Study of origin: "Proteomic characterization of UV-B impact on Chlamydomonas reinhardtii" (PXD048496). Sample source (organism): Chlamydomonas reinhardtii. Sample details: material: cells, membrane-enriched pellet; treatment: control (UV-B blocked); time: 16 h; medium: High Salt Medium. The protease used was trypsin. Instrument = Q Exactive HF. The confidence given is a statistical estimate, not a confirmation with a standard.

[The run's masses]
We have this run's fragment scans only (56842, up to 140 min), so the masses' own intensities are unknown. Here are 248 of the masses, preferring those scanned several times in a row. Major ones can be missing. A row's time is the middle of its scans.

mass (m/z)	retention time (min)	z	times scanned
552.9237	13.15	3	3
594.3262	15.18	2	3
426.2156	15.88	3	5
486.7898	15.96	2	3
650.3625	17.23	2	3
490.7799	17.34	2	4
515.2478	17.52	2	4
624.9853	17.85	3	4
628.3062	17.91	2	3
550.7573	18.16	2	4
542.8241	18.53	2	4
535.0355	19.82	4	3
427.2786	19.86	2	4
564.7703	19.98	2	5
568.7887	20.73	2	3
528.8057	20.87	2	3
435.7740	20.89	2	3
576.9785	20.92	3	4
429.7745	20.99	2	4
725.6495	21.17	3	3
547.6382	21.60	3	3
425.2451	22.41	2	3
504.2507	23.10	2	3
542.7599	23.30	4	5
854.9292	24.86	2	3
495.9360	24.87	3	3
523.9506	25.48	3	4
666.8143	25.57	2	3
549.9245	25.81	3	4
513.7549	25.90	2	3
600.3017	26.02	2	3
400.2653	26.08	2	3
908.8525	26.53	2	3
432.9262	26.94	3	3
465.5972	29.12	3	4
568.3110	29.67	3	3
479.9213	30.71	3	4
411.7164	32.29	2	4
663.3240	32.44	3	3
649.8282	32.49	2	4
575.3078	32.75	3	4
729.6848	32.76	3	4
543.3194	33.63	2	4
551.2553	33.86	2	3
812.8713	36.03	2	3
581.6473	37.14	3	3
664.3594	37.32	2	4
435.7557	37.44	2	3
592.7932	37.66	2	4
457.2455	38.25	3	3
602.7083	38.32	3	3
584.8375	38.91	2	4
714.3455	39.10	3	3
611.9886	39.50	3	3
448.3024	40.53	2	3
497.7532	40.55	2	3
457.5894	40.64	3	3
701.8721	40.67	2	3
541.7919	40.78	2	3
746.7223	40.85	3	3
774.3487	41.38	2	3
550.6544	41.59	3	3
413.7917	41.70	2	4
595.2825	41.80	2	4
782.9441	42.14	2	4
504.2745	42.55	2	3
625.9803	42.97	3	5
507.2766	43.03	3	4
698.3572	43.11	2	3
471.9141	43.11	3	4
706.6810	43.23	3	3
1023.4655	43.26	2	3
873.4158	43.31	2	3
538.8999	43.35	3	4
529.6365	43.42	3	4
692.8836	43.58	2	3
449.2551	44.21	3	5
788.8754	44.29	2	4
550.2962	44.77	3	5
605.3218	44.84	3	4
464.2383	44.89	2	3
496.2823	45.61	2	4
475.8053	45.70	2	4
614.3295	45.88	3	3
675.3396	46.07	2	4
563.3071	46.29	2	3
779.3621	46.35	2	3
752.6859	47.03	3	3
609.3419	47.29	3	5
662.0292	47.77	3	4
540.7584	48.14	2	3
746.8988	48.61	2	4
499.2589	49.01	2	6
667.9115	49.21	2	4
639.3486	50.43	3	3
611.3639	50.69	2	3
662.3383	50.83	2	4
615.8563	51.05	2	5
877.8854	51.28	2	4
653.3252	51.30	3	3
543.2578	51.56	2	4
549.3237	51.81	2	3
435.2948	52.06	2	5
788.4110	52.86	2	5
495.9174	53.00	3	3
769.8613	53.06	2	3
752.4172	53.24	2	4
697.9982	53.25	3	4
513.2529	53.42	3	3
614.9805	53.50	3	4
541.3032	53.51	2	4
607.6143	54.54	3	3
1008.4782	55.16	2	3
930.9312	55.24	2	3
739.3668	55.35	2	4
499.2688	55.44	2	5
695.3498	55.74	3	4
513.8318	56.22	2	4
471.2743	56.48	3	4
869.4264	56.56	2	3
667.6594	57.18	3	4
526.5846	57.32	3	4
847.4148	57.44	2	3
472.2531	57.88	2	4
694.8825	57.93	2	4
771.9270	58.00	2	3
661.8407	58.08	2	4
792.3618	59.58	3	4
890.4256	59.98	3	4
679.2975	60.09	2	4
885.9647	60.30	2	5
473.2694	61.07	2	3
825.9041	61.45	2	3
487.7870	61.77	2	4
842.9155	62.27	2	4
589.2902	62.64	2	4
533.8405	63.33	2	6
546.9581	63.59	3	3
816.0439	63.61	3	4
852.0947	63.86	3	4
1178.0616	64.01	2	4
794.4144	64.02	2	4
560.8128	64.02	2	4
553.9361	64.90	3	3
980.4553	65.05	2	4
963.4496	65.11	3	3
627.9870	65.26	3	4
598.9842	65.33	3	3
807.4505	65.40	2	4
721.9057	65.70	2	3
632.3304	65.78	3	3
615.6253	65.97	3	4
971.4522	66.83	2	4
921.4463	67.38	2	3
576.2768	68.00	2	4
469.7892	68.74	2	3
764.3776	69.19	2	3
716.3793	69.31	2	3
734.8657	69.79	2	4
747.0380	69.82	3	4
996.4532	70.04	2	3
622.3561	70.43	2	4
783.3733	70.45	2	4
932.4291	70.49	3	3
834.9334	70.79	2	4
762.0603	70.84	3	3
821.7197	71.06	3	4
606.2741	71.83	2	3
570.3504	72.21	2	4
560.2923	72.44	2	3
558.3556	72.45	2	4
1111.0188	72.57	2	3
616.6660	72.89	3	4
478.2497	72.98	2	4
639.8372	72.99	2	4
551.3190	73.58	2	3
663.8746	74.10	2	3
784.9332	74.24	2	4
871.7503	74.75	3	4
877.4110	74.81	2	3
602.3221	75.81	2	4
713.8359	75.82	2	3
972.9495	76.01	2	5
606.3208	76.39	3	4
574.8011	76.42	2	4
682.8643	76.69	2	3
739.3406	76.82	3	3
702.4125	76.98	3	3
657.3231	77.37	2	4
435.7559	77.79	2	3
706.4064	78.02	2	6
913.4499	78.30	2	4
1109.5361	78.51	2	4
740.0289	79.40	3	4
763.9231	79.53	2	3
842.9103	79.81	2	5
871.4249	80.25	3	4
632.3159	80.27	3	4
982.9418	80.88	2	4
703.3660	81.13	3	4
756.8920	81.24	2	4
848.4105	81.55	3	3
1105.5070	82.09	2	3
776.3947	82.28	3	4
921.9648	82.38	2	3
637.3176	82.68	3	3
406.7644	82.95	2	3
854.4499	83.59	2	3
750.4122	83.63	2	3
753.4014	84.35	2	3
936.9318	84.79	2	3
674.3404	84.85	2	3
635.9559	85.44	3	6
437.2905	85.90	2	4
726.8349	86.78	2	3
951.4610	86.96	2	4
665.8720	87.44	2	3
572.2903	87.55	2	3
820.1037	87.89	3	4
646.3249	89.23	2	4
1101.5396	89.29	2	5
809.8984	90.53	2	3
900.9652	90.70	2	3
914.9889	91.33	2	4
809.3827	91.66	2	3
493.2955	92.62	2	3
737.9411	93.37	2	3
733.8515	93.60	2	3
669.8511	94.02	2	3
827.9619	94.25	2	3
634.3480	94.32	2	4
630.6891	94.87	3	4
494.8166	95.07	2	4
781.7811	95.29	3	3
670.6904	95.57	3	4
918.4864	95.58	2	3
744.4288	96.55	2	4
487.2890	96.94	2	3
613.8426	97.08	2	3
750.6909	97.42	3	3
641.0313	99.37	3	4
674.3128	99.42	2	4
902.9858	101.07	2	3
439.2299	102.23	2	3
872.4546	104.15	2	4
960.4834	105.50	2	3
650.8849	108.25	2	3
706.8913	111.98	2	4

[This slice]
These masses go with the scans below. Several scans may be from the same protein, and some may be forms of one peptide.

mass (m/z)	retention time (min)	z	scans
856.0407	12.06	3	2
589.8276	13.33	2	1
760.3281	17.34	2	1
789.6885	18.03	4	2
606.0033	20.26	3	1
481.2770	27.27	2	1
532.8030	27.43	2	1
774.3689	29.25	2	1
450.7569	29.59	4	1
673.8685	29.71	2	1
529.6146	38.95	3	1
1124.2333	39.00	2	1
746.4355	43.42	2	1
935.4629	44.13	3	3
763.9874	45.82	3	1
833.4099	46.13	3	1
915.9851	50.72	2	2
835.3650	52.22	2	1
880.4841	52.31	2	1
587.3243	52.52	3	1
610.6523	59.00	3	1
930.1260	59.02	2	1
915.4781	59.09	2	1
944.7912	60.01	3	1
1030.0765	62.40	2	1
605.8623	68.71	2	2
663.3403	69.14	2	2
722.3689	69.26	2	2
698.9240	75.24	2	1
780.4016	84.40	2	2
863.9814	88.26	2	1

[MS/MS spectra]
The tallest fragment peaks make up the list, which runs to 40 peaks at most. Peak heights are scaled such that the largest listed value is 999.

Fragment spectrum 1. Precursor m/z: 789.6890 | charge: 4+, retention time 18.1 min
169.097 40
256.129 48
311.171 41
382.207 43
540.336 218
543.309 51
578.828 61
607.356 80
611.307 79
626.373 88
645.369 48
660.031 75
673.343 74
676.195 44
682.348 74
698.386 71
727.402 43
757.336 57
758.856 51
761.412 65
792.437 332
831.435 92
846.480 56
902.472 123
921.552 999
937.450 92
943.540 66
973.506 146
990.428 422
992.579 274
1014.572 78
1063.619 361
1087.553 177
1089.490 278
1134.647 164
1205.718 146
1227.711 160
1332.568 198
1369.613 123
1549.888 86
Fragment matches: {"256.13": "b3", "311.17": "internal APAA", "382.21": "internal PAAAA", "921.55": "y10", "992.58": "y11", "1063.62": "y12", "1134.65": "y13", "1205.72": "y14"}
Best candidate: SAPAPAAAKPAPAPAAAAAPASAAAAAAPAAAAPKPAK
Probability correct: 60%
Not ruled out: anything else (40%)
From: tRNA-binding domain-containing protein (CHLRE_07g326950v5, A0A2K3DJL0), if the peptide is right

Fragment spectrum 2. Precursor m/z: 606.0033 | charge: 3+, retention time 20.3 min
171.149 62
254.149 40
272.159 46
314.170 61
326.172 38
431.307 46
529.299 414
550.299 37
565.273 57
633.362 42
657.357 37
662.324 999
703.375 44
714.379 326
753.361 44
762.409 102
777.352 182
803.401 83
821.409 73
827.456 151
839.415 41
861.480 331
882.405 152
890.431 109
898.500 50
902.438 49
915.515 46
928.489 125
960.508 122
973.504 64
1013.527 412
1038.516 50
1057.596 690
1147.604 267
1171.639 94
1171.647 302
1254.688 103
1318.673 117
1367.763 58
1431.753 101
Fragment matches: {"254.15": "b3-H2O", "272.16": "b3", "431.31": "y3", "529.30": "y9²⁺", "633.36": "y5", "762.41": "y6", "861.48": "y7", "1057.60": "y9", "1171.64": "y10", "1318.67": "y11", "1367.76": "y12-CH4SO", "1431.75": "y12"}
Best candidate: LSALIM[Oxidation]NPVVESDKKR
Probability correct: 99%
From: ATP synthase delta chain, chloroplastic (ATPD, Q42687)
Probable co-eluting peptide: VVDALGQPIDGK (2+, m/z 606.34): b3 314.17, y6 657.36, y7 714.38, y8 827.46, y9 898.50, y10 1013.53

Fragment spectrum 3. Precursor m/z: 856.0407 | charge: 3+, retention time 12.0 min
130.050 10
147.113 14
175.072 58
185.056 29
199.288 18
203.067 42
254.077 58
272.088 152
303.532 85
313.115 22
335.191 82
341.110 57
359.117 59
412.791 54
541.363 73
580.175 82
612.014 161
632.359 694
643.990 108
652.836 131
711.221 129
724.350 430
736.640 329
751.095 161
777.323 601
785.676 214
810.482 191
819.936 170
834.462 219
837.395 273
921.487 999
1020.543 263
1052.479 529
Fragment matches: {"147.11": "y1", "175.07": "a2", "185.06": "b2-H2O", "203.07": "b2", "272.09": "b3-H2O", "335.19": "y3", "359.12": "b4-H2O", "632.36": "y6", "834.46": "y8", "921.49": "y9", "1020.54": "y10"}
Best candidate: DSSSSSTC[Carbamidomethyl]NM[Oxidation]DTEKVSTTPTVSTK
Probability correct: 90%
From: Uncharacterized protein (CHLRE_07g321400v5, A0A2K3DJ22)

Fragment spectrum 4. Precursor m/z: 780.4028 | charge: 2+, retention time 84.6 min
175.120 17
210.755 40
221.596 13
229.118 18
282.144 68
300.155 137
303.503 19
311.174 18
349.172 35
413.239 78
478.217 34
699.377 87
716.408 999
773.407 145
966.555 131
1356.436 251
Fragment matches: {"229.12": "b2", "282.14": "b3-H2O", "300.16": "b3", "311.17": "internal NPV", "349.17": "y3", "413.24": "b4", "478.22": "y4", "773.41": "y7"}
Best candidate: [Formyl]-LSALIM[Oxidation]NPVVESDK
Probability correct: 40%
Not ruled out: anything else (60%)
From: ATP synthase delta chain, chloroplastic (ATPD, Q42687), if the peptide is right

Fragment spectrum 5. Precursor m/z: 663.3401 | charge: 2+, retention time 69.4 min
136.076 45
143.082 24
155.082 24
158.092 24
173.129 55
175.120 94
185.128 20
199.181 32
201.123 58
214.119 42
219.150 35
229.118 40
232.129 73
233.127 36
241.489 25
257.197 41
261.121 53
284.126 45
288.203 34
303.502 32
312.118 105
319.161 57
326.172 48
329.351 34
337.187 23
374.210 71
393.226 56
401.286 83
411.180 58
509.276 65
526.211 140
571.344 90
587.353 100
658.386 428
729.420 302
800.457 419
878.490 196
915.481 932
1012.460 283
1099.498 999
Fragment matches: {"143.08": "internal AA", "155.08": "a2", "158.09": "y1-NH3", "175.12": "y1", "201.12": "internal EV-CO", "214.12": "internal AAA", "229.12": "internal EV", "284.13": "a3", "288.20": "y2", "312.12": "b3", "401.29": "y3", "411.18": "b4", "526.21": "b5", "587.35": "y5", "658.39": "y6", "729.42": "y7", "800.46": "y8", "915.48": "y9"}
Best candidate: [Gln->pyro-Glu]-QAEVDAAAADLLR
Probability correct: 99%
From: S1 motif domain-containing protein (CHLRE_07g348500v5, A0A2K3DL30)

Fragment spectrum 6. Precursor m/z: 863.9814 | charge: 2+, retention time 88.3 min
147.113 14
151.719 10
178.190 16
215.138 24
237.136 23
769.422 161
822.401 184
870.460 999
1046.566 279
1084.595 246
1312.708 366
Fragment matches: {"215.14": "b2", "870.46": "y8", "1084.60": "y10", "1312.71": "y12"}
Best candidate: TLTVLDTLPGLEEVAR
Probability correct: 85%
Not ruled out: anything else (15%)
From: Transcription elongation factor SPT5 (CHLRE_01g031050v5, A8HQJ4)

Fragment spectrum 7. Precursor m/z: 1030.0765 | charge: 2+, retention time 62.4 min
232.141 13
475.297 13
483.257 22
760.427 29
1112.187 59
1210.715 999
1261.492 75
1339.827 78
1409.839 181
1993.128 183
Fragment matches: {"232.14": "y2", "483.26": "b6-CH4SO", "1210.72": "y11", "1409.84": "y13"}
Best candidate: AM[Oxidation]ATGVTAKPVTILQIVDGR picked at isotope +2
Probability correct: 60%
Not ruled out: anything else (40%)
From: Lhc-like protein Lhl3 (Lhl3, Q5W9T2), if the peptide is right

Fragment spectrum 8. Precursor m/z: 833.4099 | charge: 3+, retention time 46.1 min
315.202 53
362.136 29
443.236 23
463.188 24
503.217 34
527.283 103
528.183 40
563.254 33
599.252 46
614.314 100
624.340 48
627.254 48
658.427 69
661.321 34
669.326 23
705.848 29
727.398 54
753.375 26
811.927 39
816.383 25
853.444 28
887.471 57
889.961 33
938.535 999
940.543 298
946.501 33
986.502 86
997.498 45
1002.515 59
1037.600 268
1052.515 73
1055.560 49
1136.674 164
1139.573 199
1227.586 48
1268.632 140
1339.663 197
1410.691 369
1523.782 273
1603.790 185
Fragment matches: {"658.43": "y6", "661.32": "y12-H2O²⁺", "705.85": "y13²⁺", "753.38": "y14-H2O²⁺", "811.93": "y15²⁺", "1002.52": "y9", "1139.57": "y10", "1268.63": "y11", "1339.66": "y12", "1410.69": "y13", "1523.78": "y14"}
Best candidate: LAGEASEAM[Oxidation]VLAAEHDNDGTLLVR
Probability correct: 90%
From: tRNA-binding domain-containing protein (CHLRE_07g326950v5, A0A2K3DJL0)

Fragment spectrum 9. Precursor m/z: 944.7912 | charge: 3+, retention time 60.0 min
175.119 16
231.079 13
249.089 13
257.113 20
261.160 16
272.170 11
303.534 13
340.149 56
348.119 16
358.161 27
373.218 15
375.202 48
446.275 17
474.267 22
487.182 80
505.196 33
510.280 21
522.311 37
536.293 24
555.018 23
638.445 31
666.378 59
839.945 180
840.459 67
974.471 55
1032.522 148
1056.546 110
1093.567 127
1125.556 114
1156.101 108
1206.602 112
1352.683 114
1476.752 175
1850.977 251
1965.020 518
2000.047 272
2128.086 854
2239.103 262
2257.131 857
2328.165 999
Fragment matches: {"175.12": "y1", "231.08": "internal TM[Oxidation]-H2O", "249.09": "internal TM[Oxidation]", "257.11": "b2", "340.15": "b3-H2O", "348.12": "internal M[Oxidation]AE", "358.16": "b3", "373.22": "y3", "487.18": "b4-H2O", "505.20": "b4", "510.28": "y4", "666.38": "y5", "839.95": "y14²⁺", "1352.68": "y11-NH3", "1850.98": "y16", "1965.02": "y17", "2128.09": "y18", "2239.10": "y19-H2O", "2257.13": "y19", "2328.17": "y20"}
Best candidate: [Formyl]-EVTM[Oxidation]AEYNATPLVYLQSPDRHPTR
Probability correct: 75%
Not ruled out: anything else (25%)
From: Uncharacterized protein (CHLRE_12g499800v5, A0A2K3D3A4), if the peptide is right

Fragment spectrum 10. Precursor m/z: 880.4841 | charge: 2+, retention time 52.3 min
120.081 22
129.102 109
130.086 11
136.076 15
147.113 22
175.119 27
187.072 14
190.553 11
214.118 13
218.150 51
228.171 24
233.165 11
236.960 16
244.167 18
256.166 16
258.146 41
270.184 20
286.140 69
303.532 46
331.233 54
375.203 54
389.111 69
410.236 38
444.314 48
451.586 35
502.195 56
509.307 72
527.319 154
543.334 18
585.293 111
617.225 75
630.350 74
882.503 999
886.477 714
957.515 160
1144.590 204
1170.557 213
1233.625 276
Fragment matches: {"120.08": "imm(F)", "129.10": "y1-H2O", "130.09": "y1-NH3", "147.11": "y1", "187.07": "b2", "218.15": "y2", "258.15": "a3", "286.14": "b3", "331.23": "y3", "444.31": "y4", "509.31": "b5-H2O", "527.32": "b5", "585.29": "b10²⁺"}
Best candidate: [Formyl]-SAVKLEQEQQFLIAK
Probability correct: 85%
Not ruled out: anything else (15%)
From: ATP synthase delta chain, chloroplastic (ATPD, Q42687)

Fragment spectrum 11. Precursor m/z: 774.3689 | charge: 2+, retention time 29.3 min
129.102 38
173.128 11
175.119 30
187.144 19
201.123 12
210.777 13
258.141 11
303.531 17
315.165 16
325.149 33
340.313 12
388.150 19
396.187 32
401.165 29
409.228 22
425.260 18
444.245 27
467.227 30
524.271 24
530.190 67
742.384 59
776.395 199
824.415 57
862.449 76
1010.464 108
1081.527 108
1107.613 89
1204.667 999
Fragment matches: {"175.12": "y1", "325.15": "b4", "396.19": "b5", "409.23": "y3", "467.23": "b6", "1010.46": "y8", "1081.53": "y9"}
Best candidate: [Gln->pyro-Glu]-QAAAAAAEASQWPHR
Probability correct: 85%
Not ruled out: anything else (15%)
From: RNA helicase (CHLRE_07g352251v5, A0A2K3DLF9)

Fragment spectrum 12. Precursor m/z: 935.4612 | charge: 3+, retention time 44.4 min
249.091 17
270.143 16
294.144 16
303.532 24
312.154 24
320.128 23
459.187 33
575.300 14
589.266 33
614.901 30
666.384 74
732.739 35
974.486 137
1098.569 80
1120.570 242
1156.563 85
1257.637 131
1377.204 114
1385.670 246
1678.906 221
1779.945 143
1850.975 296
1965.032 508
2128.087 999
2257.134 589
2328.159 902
Fragment matches: {"249.09": "internal TM[Oxidation]", "270.14": "internal ATP", "312.15": "b3-H2O", "320.13": "internal TM[Oxidation]A", "459.19": "b4-H2O", "666.38": "y5", "974.49": "y17-NH3²⁺", "1120.57": "y19-NH3²⁺", "1678.91": "y14", "1779.95": "y15", "1850.98": "y16", "1965.03": "y17", "2128.09": "y18", "2257.13": "y19", "2328.16": "y20"}
Best candidate: EVTM[Oxidation]AEYNATPLVYLQSPDRHPTR
Probability correct: 90%
From: Uncharacterized protein (CHLRE_12g499800v5, A0A2K3D3A4)

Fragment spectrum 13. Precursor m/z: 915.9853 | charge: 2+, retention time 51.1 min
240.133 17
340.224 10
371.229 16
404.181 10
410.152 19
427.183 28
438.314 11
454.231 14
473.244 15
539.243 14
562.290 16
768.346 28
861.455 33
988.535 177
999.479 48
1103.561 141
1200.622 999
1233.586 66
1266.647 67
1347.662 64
Fragment matches: {"240.13": "b3-H2O", "371.23": "b4", "988.54": "y10", "1103.56": "y11", "1200.62": "y12", "1347.66": "y13"}
Best candidate: GTVLLM[Oxidation]PN[Deamidated]GSSIITSAPR
Probability correct: 90%
From: Peptidase M24 domain-containing protein (CHLRE_13g604650v5, A8JAW4)

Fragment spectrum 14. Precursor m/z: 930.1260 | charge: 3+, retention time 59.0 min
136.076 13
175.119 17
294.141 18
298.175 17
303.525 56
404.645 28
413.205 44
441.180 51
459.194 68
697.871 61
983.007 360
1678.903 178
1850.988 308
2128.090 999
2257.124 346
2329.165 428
Compared with scan 12, this peptide measures about 16.01 Da lighter. Shared peaks include scan 12's y14, y16, y18 and y19.
Fragment matches: {"136.08": "imm(Y)", "175.12": "y1", "983.01": "y17²⁺", "1678.90": "y14", "1850.99": "y16", "2128.09": "y18", "2257.12": "y19"}
Best candidate: EVTMAEYNATPLVYLQSPDRHPTR
Probability correct: 90%
From: Uncharacterized protein (CHLRE_12g499800v5, A0A2K3D3A4)

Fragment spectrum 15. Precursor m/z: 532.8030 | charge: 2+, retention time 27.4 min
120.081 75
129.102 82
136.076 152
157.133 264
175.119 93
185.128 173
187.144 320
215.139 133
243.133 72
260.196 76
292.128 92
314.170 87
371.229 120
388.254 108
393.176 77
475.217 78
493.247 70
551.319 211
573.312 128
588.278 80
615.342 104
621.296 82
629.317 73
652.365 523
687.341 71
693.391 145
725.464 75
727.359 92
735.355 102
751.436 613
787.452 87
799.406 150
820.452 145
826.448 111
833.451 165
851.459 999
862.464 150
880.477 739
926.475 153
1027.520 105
Fragment matches: {"129.10": "y1-H2O", "136.08": "imm(Y)", "157.13": "a2", "185.13": "b2", "215.14": "internal LE-CO", "243.13": "internal LE", "260.20": "y2", "292.13": "internal YQ", "314.17": "b3", "371.23": "y3-NH3", "388.25": "y3", "393.18": "internal TYQ", "551.32": "y4", "652.37": "y5", "751.44": "y6", "862.46": "y7-H2O", "880.48": "y7"}
Best candidate: ALEVTYQLK
Probability correct: 99%
From: Peptidase M24 domain-containing protein (CHLRE_13g604650v5, A8JAW4)

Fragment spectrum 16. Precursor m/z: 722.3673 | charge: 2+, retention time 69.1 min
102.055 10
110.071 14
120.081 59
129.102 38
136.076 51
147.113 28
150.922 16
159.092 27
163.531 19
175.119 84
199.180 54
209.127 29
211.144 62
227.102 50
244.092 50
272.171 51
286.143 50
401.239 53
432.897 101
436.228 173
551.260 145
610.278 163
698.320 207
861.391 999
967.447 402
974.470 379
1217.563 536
Fragment matches: {"120.08": "imm(F)", "136.08": "imm(Y)", "175.12": "y1", "199.18": "a2", "244.09": "internal DQ", "436.23": "y3", "551.26": "y4", "698.32": "y5", "861.39": "y6", "974.47": "y7", "1217.56": "y9"}
Best candidate: ILDQLYFDNFR
Probability correct: 99%
From: SERRATE/Ars2 C-terminal domain-containing protein (CHLRE_13g575900v5, A0A2K3D001)

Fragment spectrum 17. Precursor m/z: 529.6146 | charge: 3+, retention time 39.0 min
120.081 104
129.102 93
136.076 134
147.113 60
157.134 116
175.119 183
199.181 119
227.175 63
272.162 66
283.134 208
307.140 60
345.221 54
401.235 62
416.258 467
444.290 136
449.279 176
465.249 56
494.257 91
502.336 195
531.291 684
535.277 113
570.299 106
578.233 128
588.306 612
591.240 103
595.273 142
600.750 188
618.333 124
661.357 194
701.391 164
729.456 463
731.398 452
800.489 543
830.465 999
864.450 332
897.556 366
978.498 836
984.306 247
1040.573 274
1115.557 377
Fragment matches: {"136.08": "imm(Y)", "157.13": "a2", "175.12": "y1", "272.16": "b3", "345.22": "y3", "401.24": "internal LSLS", "416.26": "y4", "531.29": "y5", "570.30": "y6-H2O", "588.31": "y6", "701.39": "y7", "864.45": "y8", "978.50": "y9", "1115.56": "y10"}
Best candidate: ALSLSHNYLGDAGLR
Probability correct: 99%
From: Flagellar associated protein (CHLRE_16g668150v5, A0A2K3CUF3)

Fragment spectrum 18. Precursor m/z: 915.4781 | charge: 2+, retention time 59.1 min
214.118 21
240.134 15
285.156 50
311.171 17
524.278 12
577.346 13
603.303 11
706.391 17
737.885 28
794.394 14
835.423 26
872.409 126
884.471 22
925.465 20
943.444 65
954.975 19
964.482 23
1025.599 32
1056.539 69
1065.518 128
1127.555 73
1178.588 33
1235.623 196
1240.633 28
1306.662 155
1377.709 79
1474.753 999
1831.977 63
Fragment matches: {"214.12": "b3", "240.13": "internal AAP", "285.16": "b4", "311.17": "internal AAAP", "524.28": "b7", "577.35": "y5", "706.39": "y6", "737.89": "y14²⁺", "835.42": "y7", "964.48": "y8", "1065.52": "y9", "1178.59": "y10", "1235.62": "y11", "1306.66": "y12", "1377.71": "y13", "1474.75": "y14"}
Best candidate: AAAAAPAAGLTEEEALFAR
Probability correct: 90%
From: tRNA-binding domain-containing protein (CHLRE_07g326950v5, A0A2K3DJL0)

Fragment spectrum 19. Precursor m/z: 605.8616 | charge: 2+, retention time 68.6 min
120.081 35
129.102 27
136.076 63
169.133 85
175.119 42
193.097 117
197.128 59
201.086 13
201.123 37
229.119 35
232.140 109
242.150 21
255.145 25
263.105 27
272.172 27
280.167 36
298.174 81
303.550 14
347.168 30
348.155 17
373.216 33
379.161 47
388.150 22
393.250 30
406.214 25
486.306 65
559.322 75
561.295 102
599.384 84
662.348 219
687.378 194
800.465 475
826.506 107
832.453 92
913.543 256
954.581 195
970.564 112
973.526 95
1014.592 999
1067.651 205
Fragment matches: {"169.13": "a2", "175.12": "y1", "197.13": "b2", "201.12": "internal VT", "232.14": "y2", "242.15": "internal LQ", "280.17": "y5²⁺", "298.17": "b3", "347.17": "y3", "393.25": "b4-H2O", "559.32": "y5", "687.38": "y6", "800.47": "y7", "913.54": "y8", "1014.59": "y9"}
Best candidate: PVTILQIVDGR
Probability correct: 99%
From: Lhc-like protein Lhl3 (Lhl3, Q5W9T2)

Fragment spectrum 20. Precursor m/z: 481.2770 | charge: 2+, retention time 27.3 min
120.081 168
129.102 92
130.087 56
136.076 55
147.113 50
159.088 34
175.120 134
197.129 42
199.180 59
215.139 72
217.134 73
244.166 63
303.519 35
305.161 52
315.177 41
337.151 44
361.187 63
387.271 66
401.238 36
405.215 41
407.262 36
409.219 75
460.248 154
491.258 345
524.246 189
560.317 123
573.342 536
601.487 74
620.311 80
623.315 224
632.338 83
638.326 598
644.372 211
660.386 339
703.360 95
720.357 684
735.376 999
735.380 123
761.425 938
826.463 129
Fragment matches: none
Best candidate: unassigned

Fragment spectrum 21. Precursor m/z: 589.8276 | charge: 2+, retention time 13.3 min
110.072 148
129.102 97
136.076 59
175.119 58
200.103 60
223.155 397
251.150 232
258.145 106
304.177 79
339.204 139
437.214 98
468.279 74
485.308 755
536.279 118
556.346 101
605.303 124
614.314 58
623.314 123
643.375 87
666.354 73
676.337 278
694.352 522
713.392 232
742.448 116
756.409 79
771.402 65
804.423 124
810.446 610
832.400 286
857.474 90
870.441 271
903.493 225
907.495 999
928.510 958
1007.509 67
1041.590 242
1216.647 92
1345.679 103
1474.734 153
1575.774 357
Fragment matches: {"110.07": "imm(H)", "129.10": "y1-H2O", "223.16": "a2", "251.15": "b2", "258.15": "y2-NH3", "304.18": "b3-H2O", "339.20": "internal PLQ", "437.21": "b4", "468.28": "y4-NH3", "485.31": "y4", "536.28": "b5", "556.35": "y5", "605.30": "b6-H2O", "623.31": "b6", "643.38": "y6", "666.35": "a7", "676.34": "b7-H2O", "694.35": "b7", "742.45": "y7", "857.47": "y8", "928.51": "y9", "1041.59": "y10"}
Best candidate: HIADVSAPLQK
Probability correct: 99%
From: Peptidase M24 domain-containing protein (CHLRE_13g604650v5, A8JAW4)

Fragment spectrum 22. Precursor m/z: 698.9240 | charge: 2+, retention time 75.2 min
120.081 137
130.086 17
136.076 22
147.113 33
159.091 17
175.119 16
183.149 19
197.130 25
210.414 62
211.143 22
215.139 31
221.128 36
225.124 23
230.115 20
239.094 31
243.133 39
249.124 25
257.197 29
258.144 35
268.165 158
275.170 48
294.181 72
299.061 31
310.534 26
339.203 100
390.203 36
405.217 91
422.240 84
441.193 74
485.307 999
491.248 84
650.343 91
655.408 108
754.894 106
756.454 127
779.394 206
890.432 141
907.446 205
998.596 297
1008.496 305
Fragment matches: {"130.09": "y1-NH3", "147.11": "y1", "183.15": "internal IP-CO", "197.13": "internal TL-H2O", "211.14": "internal IP", "215.14": "internal TL", "225.12": "internal LE-H2O", "243.13": "internal LE", "258.14": "y2-NH3", "268.17": "b3-H2O", "275.17": "y2", "339.20": "internal PLQ", "485.31": "y4", "655.41": "y6", "756.45": "y7", "998.60": "y9"}
Best candidate: ATLLELTGIPLQK
Probability correct: 99%
From: Uncharacterized protein (CHLRE_02g143550v5, A8J0S5)

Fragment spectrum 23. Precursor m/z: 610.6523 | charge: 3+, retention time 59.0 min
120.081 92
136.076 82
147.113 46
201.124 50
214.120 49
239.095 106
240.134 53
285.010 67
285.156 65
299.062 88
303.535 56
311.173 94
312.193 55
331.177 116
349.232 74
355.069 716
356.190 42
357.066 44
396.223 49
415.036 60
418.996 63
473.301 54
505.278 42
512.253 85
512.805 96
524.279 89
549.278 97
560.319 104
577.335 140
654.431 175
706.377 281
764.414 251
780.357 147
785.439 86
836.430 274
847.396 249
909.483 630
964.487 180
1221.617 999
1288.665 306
Same neutral mass as scan 18, at another charge and at about the same time. The peaks in common include scan 18's b3, b4, b7, y5, y6 and y8.
Fragment matches: {"120.08": "imm(F)", "214.12": "b3", "240.13": "internal AAP", "285.16": "b4", "356.19": "b5", "524.28": "b7", "560.32": "y5-NH3", "577.34": "y5", "706.38": "y6", "964.49": "y8", "1288.67": "y12-H2O"}
Best candidate: AAAAAPAAGLTEEEALFAR
Probability correct: 90%
From: tRNA-binding domain-containing protein (CHLRE_07g326950v5, A0A2K3DJL0)

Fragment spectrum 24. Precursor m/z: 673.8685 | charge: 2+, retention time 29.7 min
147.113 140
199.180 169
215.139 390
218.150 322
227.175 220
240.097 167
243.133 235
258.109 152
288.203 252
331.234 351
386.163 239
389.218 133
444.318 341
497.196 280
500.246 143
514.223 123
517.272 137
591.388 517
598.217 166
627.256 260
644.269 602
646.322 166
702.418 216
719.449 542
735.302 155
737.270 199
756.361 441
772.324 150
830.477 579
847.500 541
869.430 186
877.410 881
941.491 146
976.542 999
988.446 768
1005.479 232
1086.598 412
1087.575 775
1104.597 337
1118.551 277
Compared with scan 10, this peptide measures about 413.23 Da lighter. Shared peaks include scan 10's y1, y2, y3 and y4.
Fragment matches: {"147.11": "y1", "199.18": "internal LI-CO", "215.14": "a2", "218.15": "y2", "227.18": "internal LI", "240.10": "internal EQ-H2O", "243.13": "b2", "258.11": "internal EQ", "331.23": "y3", "389.22": "internal QFL", "444.32": "y4", "514.22": "internal QEQQ", "591.39": "y5", "702.42": "y6-NH3", "719.45": "y6", "756.36": "b6", "830.48": "y7-NH3", "847.50": "y7", "976.54": "y8", "1086.60": "y9-H2O", "1087.58": "y9-NH3", "1104.60": "y9"}
Best candidate: LEQEQQFLIAK
Probability correct: 99%
From: ATP synthase delta chain, chloroplastic (ATPD, Q42687)

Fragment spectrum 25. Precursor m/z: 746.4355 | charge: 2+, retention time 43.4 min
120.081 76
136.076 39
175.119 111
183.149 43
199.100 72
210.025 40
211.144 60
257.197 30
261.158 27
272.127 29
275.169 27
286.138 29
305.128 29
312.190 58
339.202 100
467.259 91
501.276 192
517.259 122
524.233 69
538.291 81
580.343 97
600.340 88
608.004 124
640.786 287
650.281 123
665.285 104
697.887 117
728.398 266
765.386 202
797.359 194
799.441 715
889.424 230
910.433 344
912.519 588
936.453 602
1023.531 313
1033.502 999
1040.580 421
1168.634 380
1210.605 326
Fragment matches: {"175.12": "y1", "183.15": "a2", "211.14": "b2", "339.20": "internal PLQ", "467.26": "internal PLQQ", "501.28": "y5", "580.34": "b5", "600.34": "y6", "728.40": "y7", "799.44": "y8", "912.52": "y9", "1040.58": "y10", "1168.63": "y11"}
Best candidate: IPLQQLAQVPASAR
Probability correct: 99%
From: SEC7 domain-containing protein (CHLRE_07g334100v5, A0A2K3DK25)

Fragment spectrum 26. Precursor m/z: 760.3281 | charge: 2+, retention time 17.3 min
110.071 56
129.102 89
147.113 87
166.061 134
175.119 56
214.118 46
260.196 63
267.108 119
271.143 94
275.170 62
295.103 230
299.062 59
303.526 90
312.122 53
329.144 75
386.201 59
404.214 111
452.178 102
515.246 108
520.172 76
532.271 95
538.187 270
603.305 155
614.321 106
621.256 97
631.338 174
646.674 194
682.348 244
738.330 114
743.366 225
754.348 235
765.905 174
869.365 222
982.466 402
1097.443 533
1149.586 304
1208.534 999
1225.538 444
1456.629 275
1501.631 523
Fragment matches: {"110.07": "imm(H)", "129.10": "y1-H2O", "147.11": "y1", "166.06": "b1", "260.20": "y2", "267.11": "a2", "295.10": "b2", "520.17": "b4-H2O", "538.19": "b4", "754.35": "y7", "982.47": "y9", "1208.53": "y11-NH3", "1225.54": "y11"}
Best candidate: [Formyl]-HEQDLDC[Carbamidomethyl]GGGYIK
Probability correct: 85%
Not ruled out: anything else (15%)
From: Calreticulin (Q9STD3)

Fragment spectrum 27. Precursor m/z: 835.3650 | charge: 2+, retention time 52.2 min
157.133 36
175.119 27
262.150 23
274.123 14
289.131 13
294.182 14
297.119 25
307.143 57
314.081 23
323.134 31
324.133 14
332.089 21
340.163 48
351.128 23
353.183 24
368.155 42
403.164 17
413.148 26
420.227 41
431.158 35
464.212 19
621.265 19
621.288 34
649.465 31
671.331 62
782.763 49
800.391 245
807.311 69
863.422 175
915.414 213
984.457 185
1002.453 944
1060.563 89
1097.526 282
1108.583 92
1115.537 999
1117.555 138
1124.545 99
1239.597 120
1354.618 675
Fragment matches: {"289.13": "y2-H2O", "307.14": "y2", "314.08": "b3-H2O", "332.09": "b3", "403.16": "a4", "413.15": "b4-H2O", "420.23": "y3", "431.16": "b4", "807.31": "b7", "863.42": "y8", "1124.55": "y10"}
Best candidate: C[Pyro-carbamidomethyl]STVDNFGTDGIIC[Carbamidomethyl]K
Probability correct: 40%
Not ruled out: anything else (60%)
From: Uncharacterized protein (CHLRE_07g321400v5, A0A2K3DJ22), if the peptide is right

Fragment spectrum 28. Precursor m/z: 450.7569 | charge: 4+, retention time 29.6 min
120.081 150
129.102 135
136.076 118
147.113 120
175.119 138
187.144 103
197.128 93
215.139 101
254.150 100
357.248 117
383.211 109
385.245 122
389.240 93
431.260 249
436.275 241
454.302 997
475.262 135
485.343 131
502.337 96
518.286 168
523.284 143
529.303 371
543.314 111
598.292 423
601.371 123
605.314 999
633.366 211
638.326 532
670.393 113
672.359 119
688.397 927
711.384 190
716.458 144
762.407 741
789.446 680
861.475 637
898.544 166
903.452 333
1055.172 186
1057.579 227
Against scan 2, this peptide measures about 15.99 Da lighter. The peaks in common include scan 2's y5, y6, y7 and y9²⁺.
Fragment matches: {"175.12": "y1", "254.15": "b3-H2O", "357.25": "a4", "385.25": "b4", "529.30": "y9²⁺", "633.37": "y5", "762.41": "y6", "861.48": "y7"}
Best candidate: LSALIMNPVVESDKKR
Probability correct: 90%
From: ATP synthase delta chain, chloroplastic (ATPD, Q42687)

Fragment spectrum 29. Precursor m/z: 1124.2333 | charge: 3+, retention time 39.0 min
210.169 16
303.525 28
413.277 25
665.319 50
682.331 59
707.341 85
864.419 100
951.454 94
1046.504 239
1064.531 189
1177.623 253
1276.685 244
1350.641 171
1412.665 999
Fragment matches: {"413.28": "internal SLIV", "665.32": "b6", "864.42": "b8", "951.45": "b9", "1064.53": "b10", "1177.62": "b11", "1276.69": "b12", "1412.67": "y15"}
Best candidate: VVEHEAAQSLIVPTGPVTEPGAAGAEEAQSPEAK picked at isotope +1
Probability correct: 60%
Not ruled out: anything else (40%)
From: Flagellar associated protein (CHLRE_16g668150v5, A0A2K3CUF3), if the peptide is right

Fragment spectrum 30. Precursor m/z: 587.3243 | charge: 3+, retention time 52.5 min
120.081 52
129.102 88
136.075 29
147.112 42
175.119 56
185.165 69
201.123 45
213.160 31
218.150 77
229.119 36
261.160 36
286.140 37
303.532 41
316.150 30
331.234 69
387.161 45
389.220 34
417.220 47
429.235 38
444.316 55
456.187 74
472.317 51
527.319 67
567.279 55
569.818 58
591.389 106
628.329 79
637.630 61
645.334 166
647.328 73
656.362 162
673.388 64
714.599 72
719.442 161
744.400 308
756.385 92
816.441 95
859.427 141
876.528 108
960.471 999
The same neutral mass as scan 10, at another charge and at about the same time. Recurring here: scan 10's b3, b5, y1, y2, y3 and y4.
Fragment matches: {"120.08": "imm(F)", "129.10": "y1-H2O", "147.11": "y1", "201.12": "y2-NH3", "218.15": "y2", "286.14": "b3", "331.23": "y3", "389.22": "internal QFL", "444.32": "y4", "527.32": "b5", "591.39": "y5", "656.36": "b6", "719.44": "y6"}
Best candidate: [Formyl]-SAVKLEQEQQFLIAK
Probability correct: 85%
Not ruled out: anything else (15%)
From: ATP synthase delta chain, chloroplastic (ATPD, Q42687)

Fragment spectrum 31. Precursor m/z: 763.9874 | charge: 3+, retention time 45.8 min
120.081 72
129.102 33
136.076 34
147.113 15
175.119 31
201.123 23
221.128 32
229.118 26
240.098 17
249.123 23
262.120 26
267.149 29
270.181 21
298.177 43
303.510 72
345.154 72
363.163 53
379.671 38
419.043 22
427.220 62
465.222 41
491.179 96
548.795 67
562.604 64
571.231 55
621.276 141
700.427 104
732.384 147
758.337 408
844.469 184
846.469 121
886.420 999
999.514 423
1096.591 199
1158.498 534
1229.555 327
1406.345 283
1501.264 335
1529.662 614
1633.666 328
Fragment matches: {"120.08": "imm(F)", "175.12": "y1", "262.12": "b3", "345.15": "b4-H2O", "363.16": "b4", "379.67": "y6²⁺", "571.23": "y10-NH3²⁺", "621.28": "y5", "758.34": "y6", "1158.50": "y10", "1229.56": "y11", "1633.67": "y15"}
Best candidate: GGFTFFSSDDADDAVHC[Carbamidomethyl]QGTR
Probability correct: 90%
From: Uncharacterized protein (CHLRE_07g321400v5, A0A2K3DJ22)

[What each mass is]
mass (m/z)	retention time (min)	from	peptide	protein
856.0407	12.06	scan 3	DSSSSSTC[Carbamidomethyl]NM[Oxidation]DTEKVSTTPTVSTK	Uncharacterized protein (A0A2K3DJ22)
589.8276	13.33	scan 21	HIADVSAPLQK	Peptidase M24 domain-containing protein (A8JAW4)
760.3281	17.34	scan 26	[Formyl]-HEQDLDC[Carbamidomethyl]GGGYIK	Calreticulin (Q9STD3)
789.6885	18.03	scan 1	SAPAPAAAKPAPAPAAAAAPASAAAAAAPAAAAPKPAK (uncertain)	tRNA-binding domain-containing protein (A0A2K3DJL0), if the peptide is right
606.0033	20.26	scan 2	LSALIM[Oxidation]NPVVESDKKR	ATPD
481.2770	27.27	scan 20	no label	-
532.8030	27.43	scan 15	ALEVTYQLK	Peptidase M24 domain-containing protein (A8JAW4)
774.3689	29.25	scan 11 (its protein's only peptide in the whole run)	[Gln->pyro-Glu]-QAAAAAAEASQWPHR	RNA helicase (A0A2K3DLF9) (rests on one peptide)
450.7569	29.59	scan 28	LSALIMNPVVESDKKR	ATPD
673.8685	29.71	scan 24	LEQEQQFLIAK	ATPD
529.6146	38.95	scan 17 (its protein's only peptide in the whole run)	ALSLSHNYLGDAGLR	Flagellar associated protein (A0A2K3CUF3) (rests on one peptide)
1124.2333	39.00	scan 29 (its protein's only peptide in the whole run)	VVEHEAAQSLIVPTGPVTEPGAAGAEEAQSPEAK picked at isotope +1 (uncertain)	Flagellar associated protein (A0A2K3CUF3), if the peptide is right (rests on one peptide)
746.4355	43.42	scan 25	IPLQQLAQVPASAR	SEC7 domain-containing protein (A0A2K3DK25)
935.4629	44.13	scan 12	EVTM[Oxidation]AEYNATPLVYLQSPDRHPTR	Uncharacterized protein (A0A2K3D3A4)
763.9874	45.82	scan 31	GGFTFFSSDDADDAVHC[Carbamidomethyl]QGTR	Uncharacterized protein (A0A2K3DJ22)
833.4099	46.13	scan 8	LAGEASEAM[Oxidation]VLAAEHDNDGTLLVR	tRNA-binding domain-containing protein (A0A2K3DJL0)
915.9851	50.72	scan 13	GTVLLM[Oxidation]PN[Deamidated]GSSIITSAPR	Peptidase M24 domain-containing protein (A8JAW4)
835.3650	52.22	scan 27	C[Pyro-carbamidomethyl]STVDNFGTDGIIC[Carbamidomethyl]K (only a guess)	Uncharacterized protein (A0A2K3DJ22), if the peptide is right
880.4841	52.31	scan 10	[Formyl]-SAVKLEQEQQFLIAK	ATPD
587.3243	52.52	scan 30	[Formyl]-SAVKLEQEQQFLIAK	ATPD
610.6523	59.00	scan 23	AAAAAPAAGLTEEEALFAR	tRNA-binding domain-containing protein (A0A2K3DJL0)
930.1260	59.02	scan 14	EVTMAEYNATPLVYLQSPDRHPTR	Uncharacterized protein (A0A2K3D3A4)
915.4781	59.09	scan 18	AAAAAPAAGLTEEEALFAR	tRNA-binding domain-containing protein (A0A2K3DJL0)
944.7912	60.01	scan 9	[Formyl]-EVTM[Oxidation]AEYNATPLVYLQSPDRHPTR (uncertain)	Uncharacterized protein (A0A2K3D3A4), if the peptide is right
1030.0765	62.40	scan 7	AM[Oxidation]ATGVTAKPVTILQIVDGR picked at isotope +2 (uncertain)	Lhl3, if the peptide is right
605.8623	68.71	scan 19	PVTILQIVDGR	Lhl3
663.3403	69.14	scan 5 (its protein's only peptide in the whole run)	[Gln->pyro-Glu]-QAEVDAAAADLLR	S1 motif domain-containing protein (A0A2K3DL30) (rests on one peptide)
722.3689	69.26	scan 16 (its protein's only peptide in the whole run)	ILDQLYFDNFR	SERRATE/Ars2 C-terminal domain-containing protein (A0A2K3D001) (rests on one peptide)
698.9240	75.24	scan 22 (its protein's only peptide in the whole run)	ATLLELTGIPLQK	Uncharacterized protein (A8J0S5) (rests on one peptide)
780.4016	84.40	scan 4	[Formyl]-LSALIM[Oxidation]NPVVESDK (only a guess)	ATPD, if the peptide is right
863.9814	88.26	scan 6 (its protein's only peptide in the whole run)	TLTVLDTLPGLEEVAR	Transcription elongation factor SPT5 (A8HQJ4) (rests on one peptide)

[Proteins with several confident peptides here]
- Scans 2, 10, 24, 28 and 30: 3 peptides of ATP synthase delta chain, chloroplastic (ATPD, Q42687). These scans cover residues 76-91 and 147-161 of its 219 residues. Scan 4 may belong here too.
- Scans 3 and 31: 2 peptides of Uncharacterized protein (CHLRE_07g321400v5, A0A2K3DJ22). These scans cover residues 117-137 and 604-627 of its 1914 residues. Scan 27 may belong here too.
- Scans 8, 18 and 23: 2 peptides of tRNA-binding domain-containing protein (CHLRE_07g326950v5, A0A2K3DJL0). These scans cover residues 70-88 and 152-175 of its 251 residues. Scan 1 may belong here too.
- Scans 13, 15 and 21: 3 peptides of Peptidase M24 domain-containing protein (CHLRE_13g604650v5, A8JAW4). These scans cover residues 159-169, 246-254 and 327-344 of its 387 residues.